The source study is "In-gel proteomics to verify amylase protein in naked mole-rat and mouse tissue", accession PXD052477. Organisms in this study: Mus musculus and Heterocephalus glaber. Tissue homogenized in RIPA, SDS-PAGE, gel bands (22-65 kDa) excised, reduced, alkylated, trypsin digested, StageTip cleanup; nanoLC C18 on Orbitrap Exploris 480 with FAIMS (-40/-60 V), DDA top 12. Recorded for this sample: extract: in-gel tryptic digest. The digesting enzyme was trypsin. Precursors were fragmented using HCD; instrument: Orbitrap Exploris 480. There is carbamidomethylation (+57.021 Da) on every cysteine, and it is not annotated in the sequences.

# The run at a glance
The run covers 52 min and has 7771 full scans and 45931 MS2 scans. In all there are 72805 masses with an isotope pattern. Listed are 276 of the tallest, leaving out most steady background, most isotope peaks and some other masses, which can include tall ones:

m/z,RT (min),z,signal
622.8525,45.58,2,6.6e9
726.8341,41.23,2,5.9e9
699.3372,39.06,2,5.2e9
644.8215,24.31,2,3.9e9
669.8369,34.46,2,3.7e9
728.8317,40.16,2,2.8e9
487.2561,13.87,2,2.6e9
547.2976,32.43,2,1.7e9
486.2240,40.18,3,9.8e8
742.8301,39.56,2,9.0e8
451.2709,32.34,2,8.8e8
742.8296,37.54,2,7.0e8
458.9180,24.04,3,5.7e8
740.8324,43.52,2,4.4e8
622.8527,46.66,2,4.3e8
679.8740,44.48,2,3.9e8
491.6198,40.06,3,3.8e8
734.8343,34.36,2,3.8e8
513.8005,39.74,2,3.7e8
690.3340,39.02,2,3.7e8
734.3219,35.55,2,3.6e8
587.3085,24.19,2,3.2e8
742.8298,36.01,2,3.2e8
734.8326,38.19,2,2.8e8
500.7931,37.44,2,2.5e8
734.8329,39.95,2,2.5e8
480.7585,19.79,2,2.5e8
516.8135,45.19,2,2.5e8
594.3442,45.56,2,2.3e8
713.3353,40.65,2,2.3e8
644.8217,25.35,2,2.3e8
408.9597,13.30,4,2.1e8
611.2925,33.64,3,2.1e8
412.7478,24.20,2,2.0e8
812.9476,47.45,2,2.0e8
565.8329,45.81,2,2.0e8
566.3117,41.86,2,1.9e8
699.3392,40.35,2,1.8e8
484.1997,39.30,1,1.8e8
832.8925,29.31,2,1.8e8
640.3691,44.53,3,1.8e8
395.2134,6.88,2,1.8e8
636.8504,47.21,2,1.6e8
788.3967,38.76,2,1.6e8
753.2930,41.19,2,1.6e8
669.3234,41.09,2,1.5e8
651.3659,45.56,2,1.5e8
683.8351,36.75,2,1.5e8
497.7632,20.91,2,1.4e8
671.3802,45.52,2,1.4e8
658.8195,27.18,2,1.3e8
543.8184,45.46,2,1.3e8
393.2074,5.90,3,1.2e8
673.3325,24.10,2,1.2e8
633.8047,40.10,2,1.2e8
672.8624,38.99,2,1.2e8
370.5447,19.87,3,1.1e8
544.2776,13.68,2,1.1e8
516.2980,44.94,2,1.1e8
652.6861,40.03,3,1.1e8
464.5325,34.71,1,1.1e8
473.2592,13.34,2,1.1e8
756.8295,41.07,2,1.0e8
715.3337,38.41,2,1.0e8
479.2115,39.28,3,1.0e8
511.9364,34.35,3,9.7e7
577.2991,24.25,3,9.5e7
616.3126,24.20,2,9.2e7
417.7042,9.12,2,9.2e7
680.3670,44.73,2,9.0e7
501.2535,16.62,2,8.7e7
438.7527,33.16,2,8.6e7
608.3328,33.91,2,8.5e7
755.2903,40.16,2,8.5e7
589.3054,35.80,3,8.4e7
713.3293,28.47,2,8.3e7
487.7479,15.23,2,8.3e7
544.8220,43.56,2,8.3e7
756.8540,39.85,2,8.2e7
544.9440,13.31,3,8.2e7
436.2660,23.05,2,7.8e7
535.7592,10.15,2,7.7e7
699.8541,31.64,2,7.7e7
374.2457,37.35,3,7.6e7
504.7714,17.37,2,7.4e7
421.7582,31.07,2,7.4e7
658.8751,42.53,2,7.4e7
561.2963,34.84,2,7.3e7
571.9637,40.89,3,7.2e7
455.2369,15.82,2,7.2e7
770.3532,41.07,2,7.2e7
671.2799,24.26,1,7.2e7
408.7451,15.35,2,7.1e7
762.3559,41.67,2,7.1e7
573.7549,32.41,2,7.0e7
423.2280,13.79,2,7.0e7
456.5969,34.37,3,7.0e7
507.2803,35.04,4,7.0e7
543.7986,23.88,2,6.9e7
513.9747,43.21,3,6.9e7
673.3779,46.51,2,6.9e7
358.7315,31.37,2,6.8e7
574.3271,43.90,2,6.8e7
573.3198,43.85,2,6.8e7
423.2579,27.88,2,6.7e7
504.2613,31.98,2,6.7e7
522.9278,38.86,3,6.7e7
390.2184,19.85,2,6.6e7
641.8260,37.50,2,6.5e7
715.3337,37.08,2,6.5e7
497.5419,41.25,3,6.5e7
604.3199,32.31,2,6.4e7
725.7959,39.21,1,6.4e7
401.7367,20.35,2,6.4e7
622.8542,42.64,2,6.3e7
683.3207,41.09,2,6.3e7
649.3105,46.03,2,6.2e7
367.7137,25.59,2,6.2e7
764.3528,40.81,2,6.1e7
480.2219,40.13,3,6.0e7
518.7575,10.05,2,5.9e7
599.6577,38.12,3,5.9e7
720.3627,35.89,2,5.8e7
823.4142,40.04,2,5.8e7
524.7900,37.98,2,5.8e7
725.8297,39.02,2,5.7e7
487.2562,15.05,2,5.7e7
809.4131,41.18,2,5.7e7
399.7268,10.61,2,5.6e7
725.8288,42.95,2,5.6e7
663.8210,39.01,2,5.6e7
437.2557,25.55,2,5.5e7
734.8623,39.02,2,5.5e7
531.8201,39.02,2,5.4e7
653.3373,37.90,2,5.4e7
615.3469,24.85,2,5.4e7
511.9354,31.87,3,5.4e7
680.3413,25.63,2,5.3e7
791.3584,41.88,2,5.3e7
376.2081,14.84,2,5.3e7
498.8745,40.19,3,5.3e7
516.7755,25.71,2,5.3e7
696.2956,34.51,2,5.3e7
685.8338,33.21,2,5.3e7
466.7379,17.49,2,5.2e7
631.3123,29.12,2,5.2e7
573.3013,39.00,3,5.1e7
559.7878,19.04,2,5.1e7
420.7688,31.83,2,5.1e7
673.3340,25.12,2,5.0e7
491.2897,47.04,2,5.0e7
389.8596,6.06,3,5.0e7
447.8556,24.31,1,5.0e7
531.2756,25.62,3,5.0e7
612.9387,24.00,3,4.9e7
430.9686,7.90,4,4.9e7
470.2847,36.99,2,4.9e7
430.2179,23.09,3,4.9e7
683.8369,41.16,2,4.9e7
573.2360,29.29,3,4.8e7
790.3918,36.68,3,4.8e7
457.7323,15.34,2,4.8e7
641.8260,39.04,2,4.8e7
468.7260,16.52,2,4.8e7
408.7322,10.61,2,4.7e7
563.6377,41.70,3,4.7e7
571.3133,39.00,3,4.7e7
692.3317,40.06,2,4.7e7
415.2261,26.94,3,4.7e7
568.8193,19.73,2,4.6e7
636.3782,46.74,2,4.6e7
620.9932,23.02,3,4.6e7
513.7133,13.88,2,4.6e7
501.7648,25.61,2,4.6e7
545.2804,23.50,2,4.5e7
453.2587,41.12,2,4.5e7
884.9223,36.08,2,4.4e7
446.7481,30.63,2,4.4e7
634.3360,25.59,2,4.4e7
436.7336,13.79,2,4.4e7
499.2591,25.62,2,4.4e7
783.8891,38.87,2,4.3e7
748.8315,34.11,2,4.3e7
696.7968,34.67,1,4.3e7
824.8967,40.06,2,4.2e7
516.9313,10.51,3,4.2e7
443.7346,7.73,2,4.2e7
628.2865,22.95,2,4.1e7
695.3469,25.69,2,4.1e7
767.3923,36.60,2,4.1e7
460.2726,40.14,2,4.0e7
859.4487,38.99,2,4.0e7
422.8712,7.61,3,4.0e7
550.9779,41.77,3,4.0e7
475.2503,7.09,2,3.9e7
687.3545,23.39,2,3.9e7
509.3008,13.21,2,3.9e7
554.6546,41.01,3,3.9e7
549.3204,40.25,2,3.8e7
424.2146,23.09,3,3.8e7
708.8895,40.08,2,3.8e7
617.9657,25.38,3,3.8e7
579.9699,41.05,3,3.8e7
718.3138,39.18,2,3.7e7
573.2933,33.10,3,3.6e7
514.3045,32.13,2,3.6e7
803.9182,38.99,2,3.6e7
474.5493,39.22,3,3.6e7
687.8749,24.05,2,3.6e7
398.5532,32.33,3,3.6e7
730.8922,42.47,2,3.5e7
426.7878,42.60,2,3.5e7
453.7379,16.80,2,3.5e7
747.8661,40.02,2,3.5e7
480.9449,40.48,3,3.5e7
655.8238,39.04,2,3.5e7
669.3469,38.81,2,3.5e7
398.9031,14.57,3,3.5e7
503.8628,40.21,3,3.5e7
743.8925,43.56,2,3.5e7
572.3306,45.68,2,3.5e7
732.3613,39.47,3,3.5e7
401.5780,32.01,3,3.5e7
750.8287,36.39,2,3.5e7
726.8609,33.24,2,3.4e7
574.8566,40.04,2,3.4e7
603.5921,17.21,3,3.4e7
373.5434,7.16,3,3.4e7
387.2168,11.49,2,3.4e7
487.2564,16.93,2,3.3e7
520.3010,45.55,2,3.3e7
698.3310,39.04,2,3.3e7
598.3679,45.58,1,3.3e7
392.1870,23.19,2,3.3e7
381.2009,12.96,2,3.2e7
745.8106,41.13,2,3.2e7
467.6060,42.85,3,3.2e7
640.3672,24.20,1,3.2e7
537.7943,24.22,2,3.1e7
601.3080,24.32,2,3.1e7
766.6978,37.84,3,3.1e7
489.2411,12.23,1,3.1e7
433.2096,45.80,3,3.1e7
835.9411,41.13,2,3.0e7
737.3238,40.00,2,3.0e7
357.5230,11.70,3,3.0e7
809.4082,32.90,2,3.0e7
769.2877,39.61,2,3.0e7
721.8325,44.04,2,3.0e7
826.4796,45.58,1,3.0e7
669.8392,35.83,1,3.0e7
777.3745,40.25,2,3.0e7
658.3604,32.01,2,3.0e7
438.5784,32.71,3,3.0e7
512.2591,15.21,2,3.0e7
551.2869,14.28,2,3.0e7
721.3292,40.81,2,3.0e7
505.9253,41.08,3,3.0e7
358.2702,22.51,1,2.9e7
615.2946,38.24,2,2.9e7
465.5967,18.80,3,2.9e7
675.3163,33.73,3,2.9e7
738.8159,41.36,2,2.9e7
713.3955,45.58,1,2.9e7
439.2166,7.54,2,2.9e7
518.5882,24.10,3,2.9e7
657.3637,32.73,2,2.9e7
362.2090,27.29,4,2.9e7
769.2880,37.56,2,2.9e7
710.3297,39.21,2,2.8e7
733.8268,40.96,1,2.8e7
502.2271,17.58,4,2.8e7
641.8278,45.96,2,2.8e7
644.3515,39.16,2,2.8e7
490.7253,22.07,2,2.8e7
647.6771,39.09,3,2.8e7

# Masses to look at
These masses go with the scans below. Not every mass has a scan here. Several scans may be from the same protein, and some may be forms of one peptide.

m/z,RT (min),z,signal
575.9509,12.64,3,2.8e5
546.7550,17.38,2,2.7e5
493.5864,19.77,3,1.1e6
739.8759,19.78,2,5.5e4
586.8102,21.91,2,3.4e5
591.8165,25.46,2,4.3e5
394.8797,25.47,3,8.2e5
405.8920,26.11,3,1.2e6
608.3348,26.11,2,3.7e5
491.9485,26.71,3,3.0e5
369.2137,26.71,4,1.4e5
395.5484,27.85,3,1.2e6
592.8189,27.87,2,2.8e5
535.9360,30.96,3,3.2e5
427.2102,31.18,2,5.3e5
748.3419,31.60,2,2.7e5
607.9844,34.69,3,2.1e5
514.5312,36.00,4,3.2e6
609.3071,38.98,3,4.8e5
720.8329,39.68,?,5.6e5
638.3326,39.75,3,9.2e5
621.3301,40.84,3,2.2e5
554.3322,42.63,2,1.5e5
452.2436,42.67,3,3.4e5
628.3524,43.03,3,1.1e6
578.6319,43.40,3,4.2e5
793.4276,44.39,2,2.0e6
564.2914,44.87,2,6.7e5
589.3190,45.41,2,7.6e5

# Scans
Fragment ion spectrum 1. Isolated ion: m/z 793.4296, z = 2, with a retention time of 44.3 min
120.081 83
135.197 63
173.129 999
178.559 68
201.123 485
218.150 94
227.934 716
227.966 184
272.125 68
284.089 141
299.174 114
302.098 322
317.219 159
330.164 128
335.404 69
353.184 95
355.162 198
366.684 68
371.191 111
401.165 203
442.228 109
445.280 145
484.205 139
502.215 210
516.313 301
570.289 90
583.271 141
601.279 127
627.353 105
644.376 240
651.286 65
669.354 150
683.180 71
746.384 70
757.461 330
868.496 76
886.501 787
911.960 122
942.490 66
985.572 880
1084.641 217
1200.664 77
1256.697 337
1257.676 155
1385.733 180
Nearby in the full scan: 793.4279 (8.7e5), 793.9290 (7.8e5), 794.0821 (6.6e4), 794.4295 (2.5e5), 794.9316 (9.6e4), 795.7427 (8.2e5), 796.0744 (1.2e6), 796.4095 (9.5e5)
Peptide candidates:
1. SLEGDVVELQAQVAK 0.99
From: Lamin-B2 (GW7_06777, G5BZC1, Heterocephalus glaber)
Ion assignments: a2 (173.129), b2 (201.123), y2 (218.150), internal-GDV (272.125), internal-EGD-H2O (284.089), internal-AQV (299.174), internal-EGD (302.098), y3 (317.219), b3 (330.164), internal-ELQ-H2O (353.184), internal-ELQ (371.191), internal-EGDV (401.165), internal-ELQA (442.228), y4 (445.280), b5-H2O (484.205), b5 (502.215), y5 (516.313), b6-H2O (583.271), b6 (601.279), y6-NH3 (627.353), y6 (644.376), y7 (757.461), y8-H2O (868.496), y8 (886.501), b9 (942.490), y9 (985.572), y10 (1084.641), y12 (1256.697), y13 (1385.733)

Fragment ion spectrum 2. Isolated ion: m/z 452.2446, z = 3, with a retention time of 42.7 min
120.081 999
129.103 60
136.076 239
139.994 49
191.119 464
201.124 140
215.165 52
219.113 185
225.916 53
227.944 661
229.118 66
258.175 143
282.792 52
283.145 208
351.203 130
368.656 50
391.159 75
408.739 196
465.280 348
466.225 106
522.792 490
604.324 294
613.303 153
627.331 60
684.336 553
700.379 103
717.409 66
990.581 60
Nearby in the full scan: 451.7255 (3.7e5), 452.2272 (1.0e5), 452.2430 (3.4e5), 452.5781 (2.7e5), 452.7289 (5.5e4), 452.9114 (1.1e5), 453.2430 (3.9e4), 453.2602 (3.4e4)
Peptide candidates:
1. FYDLVSDLRAR 0.99
From: D-2-hydroxyglutarate dehydrogenase, mitochondrial (D2hgdh, A0AAX6S3A4, Heterocephalus glaber)
Ion assignments: imm. F (120.081), imm. Y (136.076), internal-DL-CO (201.124), internal-DL (229.118), y4^2 (258.175), a2 (283.145), y7^2 (408.739), y8^2 (465.280), y9^2 (522.792), y10^2 (604.324), y6-NH3 (700.379), y6 (717.409)

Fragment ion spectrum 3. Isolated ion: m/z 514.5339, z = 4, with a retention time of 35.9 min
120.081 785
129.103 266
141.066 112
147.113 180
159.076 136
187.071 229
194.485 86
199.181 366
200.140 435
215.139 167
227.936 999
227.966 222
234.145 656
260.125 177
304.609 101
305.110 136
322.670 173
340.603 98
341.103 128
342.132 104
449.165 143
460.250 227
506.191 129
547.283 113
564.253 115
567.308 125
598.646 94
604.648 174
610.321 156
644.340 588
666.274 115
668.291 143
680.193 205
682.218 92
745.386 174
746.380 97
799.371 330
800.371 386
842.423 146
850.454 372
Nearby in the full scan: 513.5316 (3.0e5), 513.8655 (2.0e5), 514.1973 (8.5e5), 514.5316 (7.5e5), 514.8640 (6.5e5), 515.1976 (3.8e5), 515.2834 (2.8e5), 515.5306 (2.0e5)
Peptide candidates:
1. LLEGEEERLKLTPSPSTR 0.90
From: Lamin-B2 (GW7_06777, G5BZC1, Heterocephalus glaber)
Ion assignments: a2 (199.181), y6^2 (322.670), y4 (460.250), y5 (547.283), y15^3 (567.308), y16^3 (610.321), y6 (644.340), y7 (745.386), b7 (800.371), y15^2 (850.454)

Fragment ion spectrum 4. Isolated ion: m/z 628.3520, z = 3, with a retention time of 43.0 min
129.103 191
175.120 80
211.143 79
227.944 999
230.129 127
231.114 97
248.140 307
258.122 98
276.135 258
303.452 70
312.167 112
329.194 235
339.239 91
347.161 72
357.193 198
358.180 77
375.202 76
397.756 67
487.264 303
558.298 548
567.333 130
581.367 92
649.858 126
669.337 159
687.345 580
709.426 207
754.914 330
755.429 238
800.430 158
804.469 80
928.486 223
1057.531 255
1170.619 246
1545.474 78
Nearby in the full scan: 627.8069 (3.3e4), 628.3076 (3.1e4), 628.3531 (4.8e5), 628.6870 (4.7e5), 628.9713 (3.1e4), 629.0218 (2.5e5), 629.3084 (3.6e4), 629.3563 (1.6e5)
Peptide candidates:
1. QFVPIKIEQIEAGTPGR 0.99
From: Thioredoxin reductase 1, cytoplasmic (GW7_10325, G5AR46, Heterocephalus glaber)
Ion assignments: y1 (175.120), a2 (248.140), b2-H2O (258.122), b2 (276.135), y3-NH3 (312.167), y3 (329.194), internal-PIK (339.239), b3-H2O (357.193), b3-NH3 (358.180), b3 (375.202), y5 (487.264), y6 (558.298), b5-H2O (567.333), internal-PIKIE (581.367), y12^2 (649.858), y7-H2O (669.337), y7 (687.345), internal-PIKIEQ (709.426), y8 (800.430), y15^2 (804.469), y9 (928.486), y10 (1057.531), y11 (1170.619)

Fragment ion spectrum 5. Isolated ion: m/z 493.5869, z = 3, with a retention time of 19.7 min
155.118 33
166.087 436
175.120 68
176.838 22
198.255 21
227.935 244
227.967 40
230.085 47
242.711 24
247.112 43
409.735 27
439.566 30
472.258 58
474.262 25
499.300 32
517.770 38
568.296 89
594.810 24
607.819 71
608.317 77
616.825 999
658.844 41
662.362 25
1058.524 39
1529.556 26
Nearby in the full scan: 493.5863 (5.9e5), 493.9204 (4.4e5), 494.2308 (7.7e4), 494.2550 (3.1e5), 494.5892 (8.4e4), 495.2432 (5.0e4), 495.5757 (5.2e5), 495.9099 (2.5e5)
Peptide candidates:
1. VM(+15.99)PTSERYPVQR 0.99
From: D-2-hydroxyglutarate dehydrogenase, mitochondrial (D2hgdh, A0AAX6S3A4, Heterocephalus glaber)
Ion assignments: y1 (175.120), b2 (247.112), y6^2 (409.735), prec-CH4SO^3 (472.258), y7^2 (474.262), y4 (499.300), y8^2 (517.770), y9^2 (568.296), y10-H2O^2 (607.819), y10-NH3^2 (608.317), y10^2 (616.825), y5 (662.362)

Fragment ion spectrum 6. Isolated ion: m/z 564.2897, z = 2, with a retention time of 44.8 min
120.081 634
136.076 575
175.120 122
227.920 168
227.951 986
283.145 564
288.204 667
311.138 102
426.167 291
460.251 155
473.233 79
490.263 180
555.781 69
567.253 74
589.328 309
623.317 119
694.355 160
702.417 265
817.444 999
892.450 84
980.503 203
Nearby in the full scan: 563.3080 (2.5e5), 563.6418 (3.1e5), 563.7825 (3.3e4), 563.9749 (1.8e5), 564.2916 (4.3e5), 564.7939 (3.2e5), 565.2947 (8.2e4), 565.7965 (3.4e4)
Peptide candidates:
1. FYDLVSDLR 0.99
From: D-2-hydroxyglutarate dehydrogenase, mitochondrial (D2hgdh, A0AAX6S3A4, Heterocephalus glaber)
Ion assignments: imm. F (120.081), imm. Y (136.076), y1 (175.120), a2 (283.145), y2 (288.204), b2 (311.138), b3 (426.167), y4-NH3 (473.233), y4 (490.263), prec-NH3^2 (555.781), y5 (589.328), y6 (702.417), y7 (817.444), y8 (980.503)

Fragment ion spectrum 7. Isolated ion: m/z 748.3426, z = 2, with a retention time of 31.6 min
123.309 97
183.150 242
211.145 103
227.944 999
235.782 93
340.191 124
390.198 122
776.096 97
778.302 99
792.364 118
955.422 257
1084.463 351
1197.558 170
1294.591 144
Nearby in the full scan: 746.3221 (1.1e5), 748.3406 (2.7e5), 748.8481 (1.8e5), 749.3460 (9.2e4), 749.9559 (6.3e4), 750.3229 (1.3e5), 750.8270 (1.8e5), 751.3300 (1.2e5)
Peptide candidates:
1. NSPIEYECINEK 0.99
From: Copine-3 (CPNE3, A0A0N8ESJ3, Heterocephalus glaber)
Ion assignments: y3 (390.198), y6 (792.364), y7 (955.422), y8 (1084.463), y9 (1197.558), y10 (1294.591)

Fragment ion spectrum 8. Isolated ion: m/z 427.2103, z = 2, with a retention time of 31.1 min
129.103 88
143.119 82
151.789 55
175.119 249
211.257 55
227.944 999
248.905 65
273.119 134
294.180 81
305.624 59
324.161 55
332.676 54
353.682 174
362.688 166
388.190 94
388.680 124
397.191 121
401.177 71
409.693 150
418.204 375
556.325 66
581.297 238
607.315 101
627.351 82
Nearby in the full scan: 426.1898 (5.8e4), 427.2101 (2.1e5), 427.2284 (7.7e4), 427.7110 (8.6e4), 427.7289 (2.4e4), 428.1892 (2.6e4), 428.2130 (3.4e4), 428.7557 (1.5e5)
Peptide candidates: no confident match

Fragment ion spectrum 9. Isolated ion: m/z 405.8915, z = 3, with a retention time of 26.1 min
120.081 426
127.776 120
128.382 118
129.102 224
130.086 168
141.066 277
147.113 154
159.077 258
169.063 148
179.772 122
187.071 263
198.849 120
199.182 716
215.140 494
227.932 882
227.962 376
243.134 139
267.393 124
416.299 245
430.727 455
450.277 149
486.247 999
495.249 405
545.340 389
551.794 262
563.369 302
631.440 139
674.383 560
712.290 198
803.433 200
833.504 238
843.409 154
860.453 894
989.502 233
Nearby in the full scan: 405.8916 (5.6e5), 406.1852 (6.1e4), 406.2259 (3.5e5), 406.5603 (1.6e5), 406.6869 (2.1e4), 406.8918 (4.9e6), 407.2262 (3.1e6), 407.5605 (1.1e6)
Peptide candidates:
1. LLEGEEERLK 0.99
From: Lamin-B2 (GW7_06777, G5BZC1, Heterocephalus glaber) (or a close relative)
Ion assignments: y1-H2O (129.102), y1-NH3 (130.086), y1 (147.113), internal-EG-CO (159.077), internal-EG-H2O (169.063), internal-EG (187.071), a2 (199.182), internal-LE-CO (215.140), internal-LE (243.134), y3 (416.299), y7^2 (430.727), y8-H2O^2 (486.247), y8^2 (495.249), y4 (545.340), y9^2 (551.794), y5 (674.383), y6 (803.433), y7-NH3 (843.409), y7 (860.453), y8 (989.502)

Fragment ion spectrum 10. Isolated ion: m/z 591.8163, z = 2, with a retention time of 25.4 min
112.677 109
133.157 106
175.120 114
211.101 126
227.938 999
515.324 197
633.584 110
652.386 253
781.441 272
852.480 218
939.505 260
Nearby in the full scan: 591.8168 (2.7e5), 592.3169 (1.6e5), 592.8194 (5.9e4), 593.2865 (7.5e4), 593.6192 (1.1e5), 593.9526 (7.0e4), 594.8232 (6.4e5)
Peptide candidates:
1. GSVSAEHGLGLR 0.99
From: D-2-hydroxyglutarate dehydrogenase, mitochondrial (D2hgdh, A0AAX6S3A4, Heterocephalus glaber)
Ion assignments: y1 (175.120), y5 (515.324), y6 (652.386), y7 (781.441), y8 (852.480), y9 (939.505)

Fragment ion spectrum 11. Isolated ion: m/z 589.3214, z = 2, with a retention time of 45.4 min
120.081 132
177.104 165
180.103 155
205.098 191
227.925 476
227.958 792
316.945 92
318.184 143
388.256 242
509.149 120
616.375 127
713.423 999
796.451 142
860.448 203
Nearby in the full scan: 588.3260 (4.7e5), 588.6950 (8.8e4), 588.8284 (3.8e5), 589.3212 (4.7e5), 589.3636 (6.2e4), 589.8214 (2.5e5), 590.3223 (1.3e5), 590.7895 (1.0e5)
Peptide candidates:
1. GFIM(+15.99)PLDLGAK 0.99
From: D-2-hydroxyglutarate dehydrogenase, mitochondrial (D2hgdh, A0AAX6S3A4, Heterocephalus glaber)
Ion assignments: imm. F (120.081), a2 (177.104), b2 (205.098), b3 (318.184), y4 (388.256), y6 (616.375), y7 (713.423), y8 (860.448)

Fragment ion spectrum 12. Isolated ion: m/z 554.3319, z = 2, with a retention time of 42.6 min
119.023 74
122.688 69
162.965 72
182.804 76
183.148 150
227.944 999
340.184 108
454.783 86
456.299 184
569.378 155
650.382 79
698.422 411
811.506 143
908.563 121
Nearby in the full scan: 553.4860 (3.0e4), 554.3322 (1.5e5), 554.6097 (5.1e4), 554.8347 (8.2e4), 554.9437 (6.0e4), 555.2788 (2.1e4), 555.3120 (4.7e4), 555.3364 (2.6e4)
Peptide candidates:
1. AGAPLEIPIAR 0.99
From: Striated muscle-specific serine/threonine-protein kinase (Speg, A0AAX6RPQ4, Heterocephalus glaber)
Ion assignments: y8^2 (454.783), y4 (456.299), y5 (569.378), y6 (698.422), y7 (811.506), y8 (908.563)

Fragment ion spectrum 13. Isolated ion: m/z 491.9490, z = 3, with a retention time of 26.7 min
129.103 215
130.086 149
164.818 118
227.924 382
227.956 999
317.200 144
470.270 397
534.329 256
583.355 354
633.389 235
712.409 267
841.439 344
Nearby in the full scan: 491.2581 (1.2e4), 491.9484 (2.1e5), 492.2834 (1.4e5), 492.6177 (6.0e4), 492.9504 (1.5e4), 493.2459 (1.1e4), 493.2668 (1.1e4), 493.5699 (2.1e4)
Peptide candidates:
1. LRAELEEVTKSAK 0.90
From: a variant or close relative of Lamin-B2 (GW7_06777, G5BZC1, Heterocephalus glaber)
Ion assignments: y1-H2O (129.103), y1-NH3 (130.086), y6^2 (317.200), b4 (470.270), y5 (534.329), b5 (583.355), y6 (633.389), b6 (712.409), b7 (841.439)

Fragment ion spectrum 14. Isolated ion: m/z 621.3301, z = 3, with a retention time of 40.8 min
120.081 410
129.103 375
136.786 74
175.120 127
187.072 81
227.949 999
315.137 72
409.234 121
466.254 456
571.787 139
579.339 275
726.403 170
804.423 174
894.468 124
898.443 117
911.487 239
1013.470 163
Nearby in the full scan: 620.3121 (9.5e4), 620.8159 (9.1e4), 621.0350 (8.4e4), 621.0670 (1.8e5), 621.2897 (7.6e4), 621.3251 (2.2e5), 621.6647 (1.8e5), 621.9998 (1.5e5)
Peptide candidates:
1. KVVYENAFGQFIGPHR 0.90
From: Thioredoxin reductase 1, cytoplasmic (GW7_10325, G5AR46, Heterocephalus glaber)
Ion assignments: imm. F (120.081), y1 (175.120), y3 (409.234), y4 (466.254), y5 (579.339), y6 (726.403), b7 (804.423), y8-NH3 (894.468), y8 (911.487)

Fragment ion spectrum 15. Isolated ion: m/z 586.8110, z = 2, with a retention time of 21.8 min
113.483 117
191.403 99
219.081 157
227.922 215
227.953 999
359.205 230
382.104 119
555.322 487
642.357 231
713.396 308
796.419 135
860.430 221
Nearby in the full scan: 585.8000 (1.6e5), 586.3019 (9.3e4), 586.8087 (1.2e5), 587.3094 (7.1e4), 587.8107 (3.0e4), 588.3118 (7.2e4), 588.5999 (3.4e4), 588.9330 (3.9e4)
Peptide candidates:
1. AAVAM(+15.99)ASPVPSR 0.90
From: a variant or close relative of Lamin-B2 (GW7_06777, G5BZC1, Heterocephalus glaber)
Ion assignments: internal-AM(+15.99) (219.081), y3 (359.205), y5 (555.322), y6 (642.357), y7 (713.396), y8 (860.430)

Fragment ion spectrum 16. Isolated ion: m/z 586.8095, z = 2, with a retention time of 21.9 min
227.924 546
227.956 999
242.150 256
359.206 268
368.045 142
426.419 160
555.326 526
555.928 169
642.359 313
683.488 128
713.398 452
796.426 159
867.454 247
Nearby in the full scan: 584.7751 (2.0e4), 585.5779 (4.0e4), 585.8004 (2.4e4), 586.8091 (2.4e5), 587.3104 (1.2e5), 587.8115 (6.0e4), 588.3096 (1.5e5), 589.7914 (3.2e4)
The same precursor as scan 15 and at about the same time. Recurring here: that scan's y3, y5, y6 and y7.
Peptide candidates:
1. AAVAM(+15.99)ASPVPSR 0.90
From: a variant or close relative of Lamin-B2 (GW7_06777, G5BZC1, Heterocephalus glaber)
Ion assignments: b3 (242.150), y3 (359.206), y5 (555.326), y6 (642.359), y7 (713.398)

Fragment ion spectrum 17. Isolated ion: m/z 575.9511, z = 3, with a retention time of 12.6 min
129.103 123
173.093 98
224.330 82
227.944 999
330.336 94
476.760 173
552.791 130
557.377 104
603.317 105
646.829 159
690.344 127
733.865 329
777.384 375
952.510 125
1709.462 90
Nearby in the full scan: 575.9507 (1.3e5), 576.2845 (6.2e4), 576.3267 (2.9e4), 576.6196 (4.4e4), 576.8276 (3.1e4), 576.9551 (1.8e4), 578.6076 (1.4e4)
Peptide candidates:
1. ATSSSSTSSVSTASRPGR 0.90
From: Lamin-B2 (GW7_06777, G5BZC1, Heterocephalus glaber)
Ion assignments: b2 (173.093), y11^2 (552.791), y12^2 (603.317), y13^2 (646.829), y14^2 (690.344), y15^2 (733.865), y16^2 (777.384)

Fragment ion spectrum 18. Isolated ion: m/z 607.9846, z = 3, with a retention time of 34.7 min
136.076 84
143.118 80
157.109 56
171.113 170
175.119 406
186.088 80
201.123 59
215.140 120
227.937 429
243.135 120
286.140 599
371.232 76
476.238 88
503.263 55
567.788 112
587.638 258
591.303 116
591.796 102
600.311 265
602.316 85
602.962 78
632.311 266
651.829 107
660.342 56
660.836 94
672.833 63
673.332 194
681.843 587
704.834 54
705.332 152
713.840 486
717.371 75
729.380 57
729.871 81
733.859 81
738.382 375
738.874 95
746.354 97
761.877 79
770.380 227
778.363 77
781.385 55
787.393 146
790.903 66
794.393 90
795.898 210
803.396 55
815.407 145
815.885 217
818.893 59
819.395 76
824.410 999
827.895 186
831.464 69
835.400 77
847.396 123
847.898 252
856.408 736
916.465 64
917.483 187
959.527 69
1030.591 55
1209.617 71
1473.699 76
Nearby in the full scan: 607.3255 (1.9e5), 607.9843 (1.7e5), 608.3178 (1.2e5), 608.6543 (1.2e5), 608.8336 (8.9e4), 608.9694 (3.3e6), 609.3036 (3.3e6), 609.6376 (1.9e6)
Peptide candidates:
1. LELEQSYQTKLENAR 0.70
From: Lamin-B2 (GW7_06777, G5BZC1, Heterocephalus glaber), if the peptide is right
Ion assignments: imm. Y (136.076), y1-H2O (157.109), y1 (175.119), a2 (215.140), b2 (243.135), y5 (602.316), y11-H2O^2 (660.342), y11-NH3^2 (660.836), y12^2 (733.859), b14-H2O^2 (815.407), b14^2 (824.410), y7 (831.464), y8 (959.527), y10 (1209.617)

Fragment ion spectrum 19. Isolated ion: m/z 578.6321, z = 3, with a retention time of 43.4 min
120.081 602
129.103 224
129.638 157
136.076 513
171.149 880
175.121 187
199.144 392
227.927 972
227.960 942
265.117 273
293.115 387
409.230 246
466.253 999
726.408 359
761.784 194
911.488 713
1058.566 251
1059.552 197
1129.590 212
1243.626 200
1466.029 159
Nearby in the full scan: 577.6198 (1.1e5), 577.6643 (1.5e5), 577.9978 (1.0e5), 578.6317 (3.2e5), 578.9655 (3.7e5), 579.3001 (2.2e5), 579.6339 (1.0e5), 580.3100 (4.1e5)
Against scan 14, the neutral mass is about 128.09 Da lighter. Shared peaks include that scan's y1, y3, y4, y6 and y8.
Peptide candidates:
1. VVYENAFGQFIGPHR 0.99
From: Thioredoxin reductase 1, cytoplasmic (GW7_10325, G5AR46, Heterocephalus glaber)
Ion assignments: imm. F (120.081), imm. Y (136.076), a2 (171.149), y1 (175.121), b2 (199.144), internal-YE-CO (265.117), internal-YE (293.115), y3 (409.230), y4 (466.253), y6 (726.408), y8 (911.488), y9 (1058.566), y10 (1129.590), y11 (1243.626)

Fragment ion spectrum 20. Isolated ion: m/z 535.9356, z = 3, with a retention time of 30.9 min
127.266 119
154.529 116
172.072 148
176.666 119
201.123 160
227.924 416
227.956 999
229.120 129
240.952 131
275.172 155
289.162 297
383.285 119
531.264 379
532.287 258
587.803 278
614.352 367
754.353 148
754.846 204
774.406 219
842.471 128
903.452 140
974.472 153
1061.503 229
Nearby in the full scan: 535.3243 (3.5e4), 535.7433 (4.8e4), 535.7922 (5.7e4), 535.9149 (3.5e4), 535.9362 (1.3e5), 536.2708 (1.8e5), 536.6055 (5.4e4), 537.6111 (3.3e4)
Peptide candidates:
1. GNIM(+15.99)ISAEEIKDNR 0.99
From: Copine-3 (CPNE3, A0A0N8ESJ3, Heterocephalus glaber)
Ion assignments: b2 (172.072), y2 (289.162), y9^2 (531.264), y4 (532.287), y10^2 (587.803), y6 (774.406), y7 (903.452), y8 (974.472), y9 (1061.503)

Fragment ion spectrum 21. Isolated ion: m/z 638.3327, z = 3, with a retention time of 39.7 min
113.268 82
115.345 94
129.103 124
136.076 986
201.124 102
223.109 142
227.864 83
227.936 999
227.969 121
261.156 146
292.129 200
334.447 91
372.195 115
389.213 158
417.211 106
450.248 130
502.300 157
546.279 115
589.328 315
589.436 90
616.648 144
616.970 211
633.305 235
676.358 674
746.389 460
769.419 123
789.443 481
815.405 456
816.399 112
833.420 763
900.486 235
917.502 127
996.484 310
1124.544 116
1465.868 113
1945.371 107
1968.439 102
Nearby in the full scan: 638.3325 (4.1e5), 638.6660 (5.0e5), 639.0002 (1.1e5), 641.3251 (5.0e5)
Peptide candidates:
1. M(+15.99)RIESLSYQLSSLQNK 0.99
From: Lamin-B2 (GW7_06777, G5BZC1, Heterocephalus glaber)
Ion assignments: y1-H2O (129.103), imm. Y (136.076), internal-SL (201.124), y2 (261.156), internal-YQ (292.129), y3-NH3 (372.195), y3 (389.213), b7^2 (417.211), y8-H2O^2 (450.248), y4 (502.300), b4 (546.279), y5 (589.328), b5 (633.305), y6 (676.358), b6 (746.389), b7-CH4SO (769.419), y7 (789.443), b7-H2O (815.405), b7-NH3 (816.399), b7 (833.420), y8-NH3 (900.486), y8 (917.502), b8 (996.484), b9 (1124.544)

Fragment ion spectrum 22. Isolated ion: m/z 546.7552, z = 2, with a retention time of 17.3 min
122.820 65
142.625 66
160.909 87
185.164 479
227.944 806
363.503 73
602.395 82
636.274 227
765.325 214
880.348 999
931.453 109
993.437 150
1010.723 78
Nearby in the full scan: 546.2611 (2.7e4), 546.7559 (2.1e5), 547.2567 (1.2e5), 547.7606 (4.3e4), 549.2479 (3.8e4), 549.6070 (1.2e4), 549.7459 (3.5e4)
Peptide candidates:
1. VLDETACER 0.99
From: Lamin-B2 (GW7_06777, G5BZC1, Heterocephalus glaber)
Ion assignments: a2 (185.164), y5 (636.274), y6 (765.325), y7 (880.348), y8 (993.437)

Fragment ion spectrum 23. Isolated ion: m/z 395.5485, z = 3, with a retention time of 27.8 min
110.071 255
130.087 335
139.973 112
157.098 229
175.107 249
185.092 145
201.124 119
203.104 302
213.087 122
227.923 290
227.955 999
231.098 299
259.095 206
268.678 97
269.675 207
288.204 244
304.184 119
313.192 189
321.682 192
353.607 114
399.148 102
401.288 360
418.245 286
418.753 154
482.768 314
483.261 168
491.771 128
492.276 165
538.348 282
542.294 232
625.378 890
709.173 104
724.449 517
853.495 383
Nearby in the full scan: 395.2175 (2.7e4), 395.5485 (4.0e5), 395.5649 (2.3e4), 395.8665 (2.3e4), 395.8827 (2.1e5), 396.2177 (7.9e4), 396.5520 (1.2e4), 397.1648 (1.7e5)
Peptide candidates:
1. TTEEVSHILR 0.99
From: D-2-hydroxyglutarate dehydrogenase, mitochondrial (D2hgdh, A0AAX6S3A4, Heterocephalus glaber)
Ion assignments: imm. H (110.071), a2 (175.107), b2-H2O (185.092), b2 (203.104), internal-TE-H2O (213.087), internal-TE (231.098), internal-EE (259.095), y4^2 (269.675), y2 (288.204), y5-H2O^2 (304.184), y5^2 (313.192), y3 (401.288), y7-H2O^2 (418.245), y8-H2O^2 (482.768), y8-NH3^2 (483.261), y8^2 (491.771), y4 (538.348), y9^2 (542.294), y5 (625.378), y6 (724.449), y7 (853.495)

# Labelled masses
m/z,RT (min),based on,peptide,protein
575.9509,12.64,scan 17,ATSSSSTSSVSTASRPGR,Lamin-B2 (G5BZC1)
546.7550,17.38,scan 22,VLDETACER,Lamin-B2 (G5BZC1)
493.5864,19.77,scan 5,VM(+15.99)PTSERYPVQR,D2hgdh
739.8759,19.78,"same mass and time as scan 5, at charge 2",VM(+15.99)PTSERYPVQR,D2hgdh
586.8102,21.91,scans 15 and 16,AAVAM(+15.99)ASPVPSR,a variant or close relative of Lamin-B2 (G5BZC1)
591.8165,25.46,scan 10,GSVSAEHGLGLR,D2hgdh
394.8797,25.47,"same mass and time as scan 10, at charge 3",GSVSAEHGLGLR,D2hgdh
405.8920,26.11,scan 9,LLEGEEERLK,Lamin-B2 (G5BZC1) (or a close relative)
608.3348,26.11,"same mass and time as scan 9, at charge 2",LLEGEEERLK,Lamin-B2 (G5BZC1) (or a close relative)
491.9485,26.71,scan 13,LRAELEEVTKSAK,a variant or close relative of Lamin-B2 (G5BZC1)
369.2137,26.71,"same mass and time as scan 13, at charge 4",LRAELEEVTKSAK,a variant or close relative of Lamin-B2 (G5BZC1)
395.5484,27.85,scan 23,TTEEVSHILR,D2hgdh
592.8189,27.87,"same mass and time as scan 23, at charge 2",TTEEVSHILR,D2hgdh
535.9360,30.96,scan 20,GNIM(+15.99)ISAEEIKDNR,CPNE3
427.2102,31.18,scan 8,no label,-
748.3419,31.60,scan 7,NSPIEYECINEK,CPNE3
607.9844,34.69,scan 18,LELEQSYQTKLENAR (uncertain),"Lamin-B2 (G5BZC1), if the peptide is right"
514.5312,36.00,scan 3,LLEGEEERLKLTPSPSTR,Lamin-B2 (G5BZC1)
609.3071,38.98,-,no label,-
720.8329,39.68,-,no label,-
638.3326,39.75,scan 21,M(+15.99)RIESLSYQLSSLQNK,Lamin-B2 (G5BZC1)
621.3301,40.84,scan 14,KVVYENAFGQFIGPHR,"Thioredoxin reductase 1, cytoplasmic (G5AR46)"
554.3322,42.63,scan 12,AGAPLEIPIAR,Speg
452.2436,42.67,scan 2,FYDLVSDLRAR,D2hgdh
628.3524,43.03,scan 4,QFVPIKIEQIEAGTPGR,"Thioredoxin reductase 1, cytoplasmic (G5AR46)"
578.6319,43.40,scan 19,VVYENAFGQFIGPHR,"Thioredoxin reductase 1, cytoplasmic (G5AR46)"
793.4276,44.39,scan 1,SLEGDVVELQAQVAK,Lamin-B2 (G5BZC1)
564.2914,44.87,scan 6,FYDLVSDLR,D2hgdh
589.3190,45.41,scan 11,GFIM(+15.99)PLDLGAK,D2hgdh

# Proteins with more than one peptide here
- Scans 1, 3, 9, 13, 15, 16, 17, 21 and 22: 8 peptides of Lamin-B2 (GW7_06777, G5BZC1, Heterocephalus glaber) or of its close relatives. Scan 18 may belong here too.
- Scans 2, 5, 6, 10, 11 and 23: 6 peptides of D-2-hydroxyglutarate dehydrogenase, mitochondrial (D2hgdh, A0AAX6S3A4, Heterocephalus glaber). These scans cover residues 62-73, 157-166, 234-244, 460-470 and 519-530 of its 570 residues.
- Scans 4, 14 and 19: 3 peptides of Thioredoxin reductase 1, cytoplasmic (GW7_10325, G5AR46, Heterocephalus glaber). These scans cover residues 252-267 and 378-394 of its 632 residues.
- Scans 7 and 20: 2 peptides of Copine-3 (CPNE3, A0A0N8ESJ3, Heterocephalus glaber). These scans cover residues 126-139 and 242-253 of its 533 residues.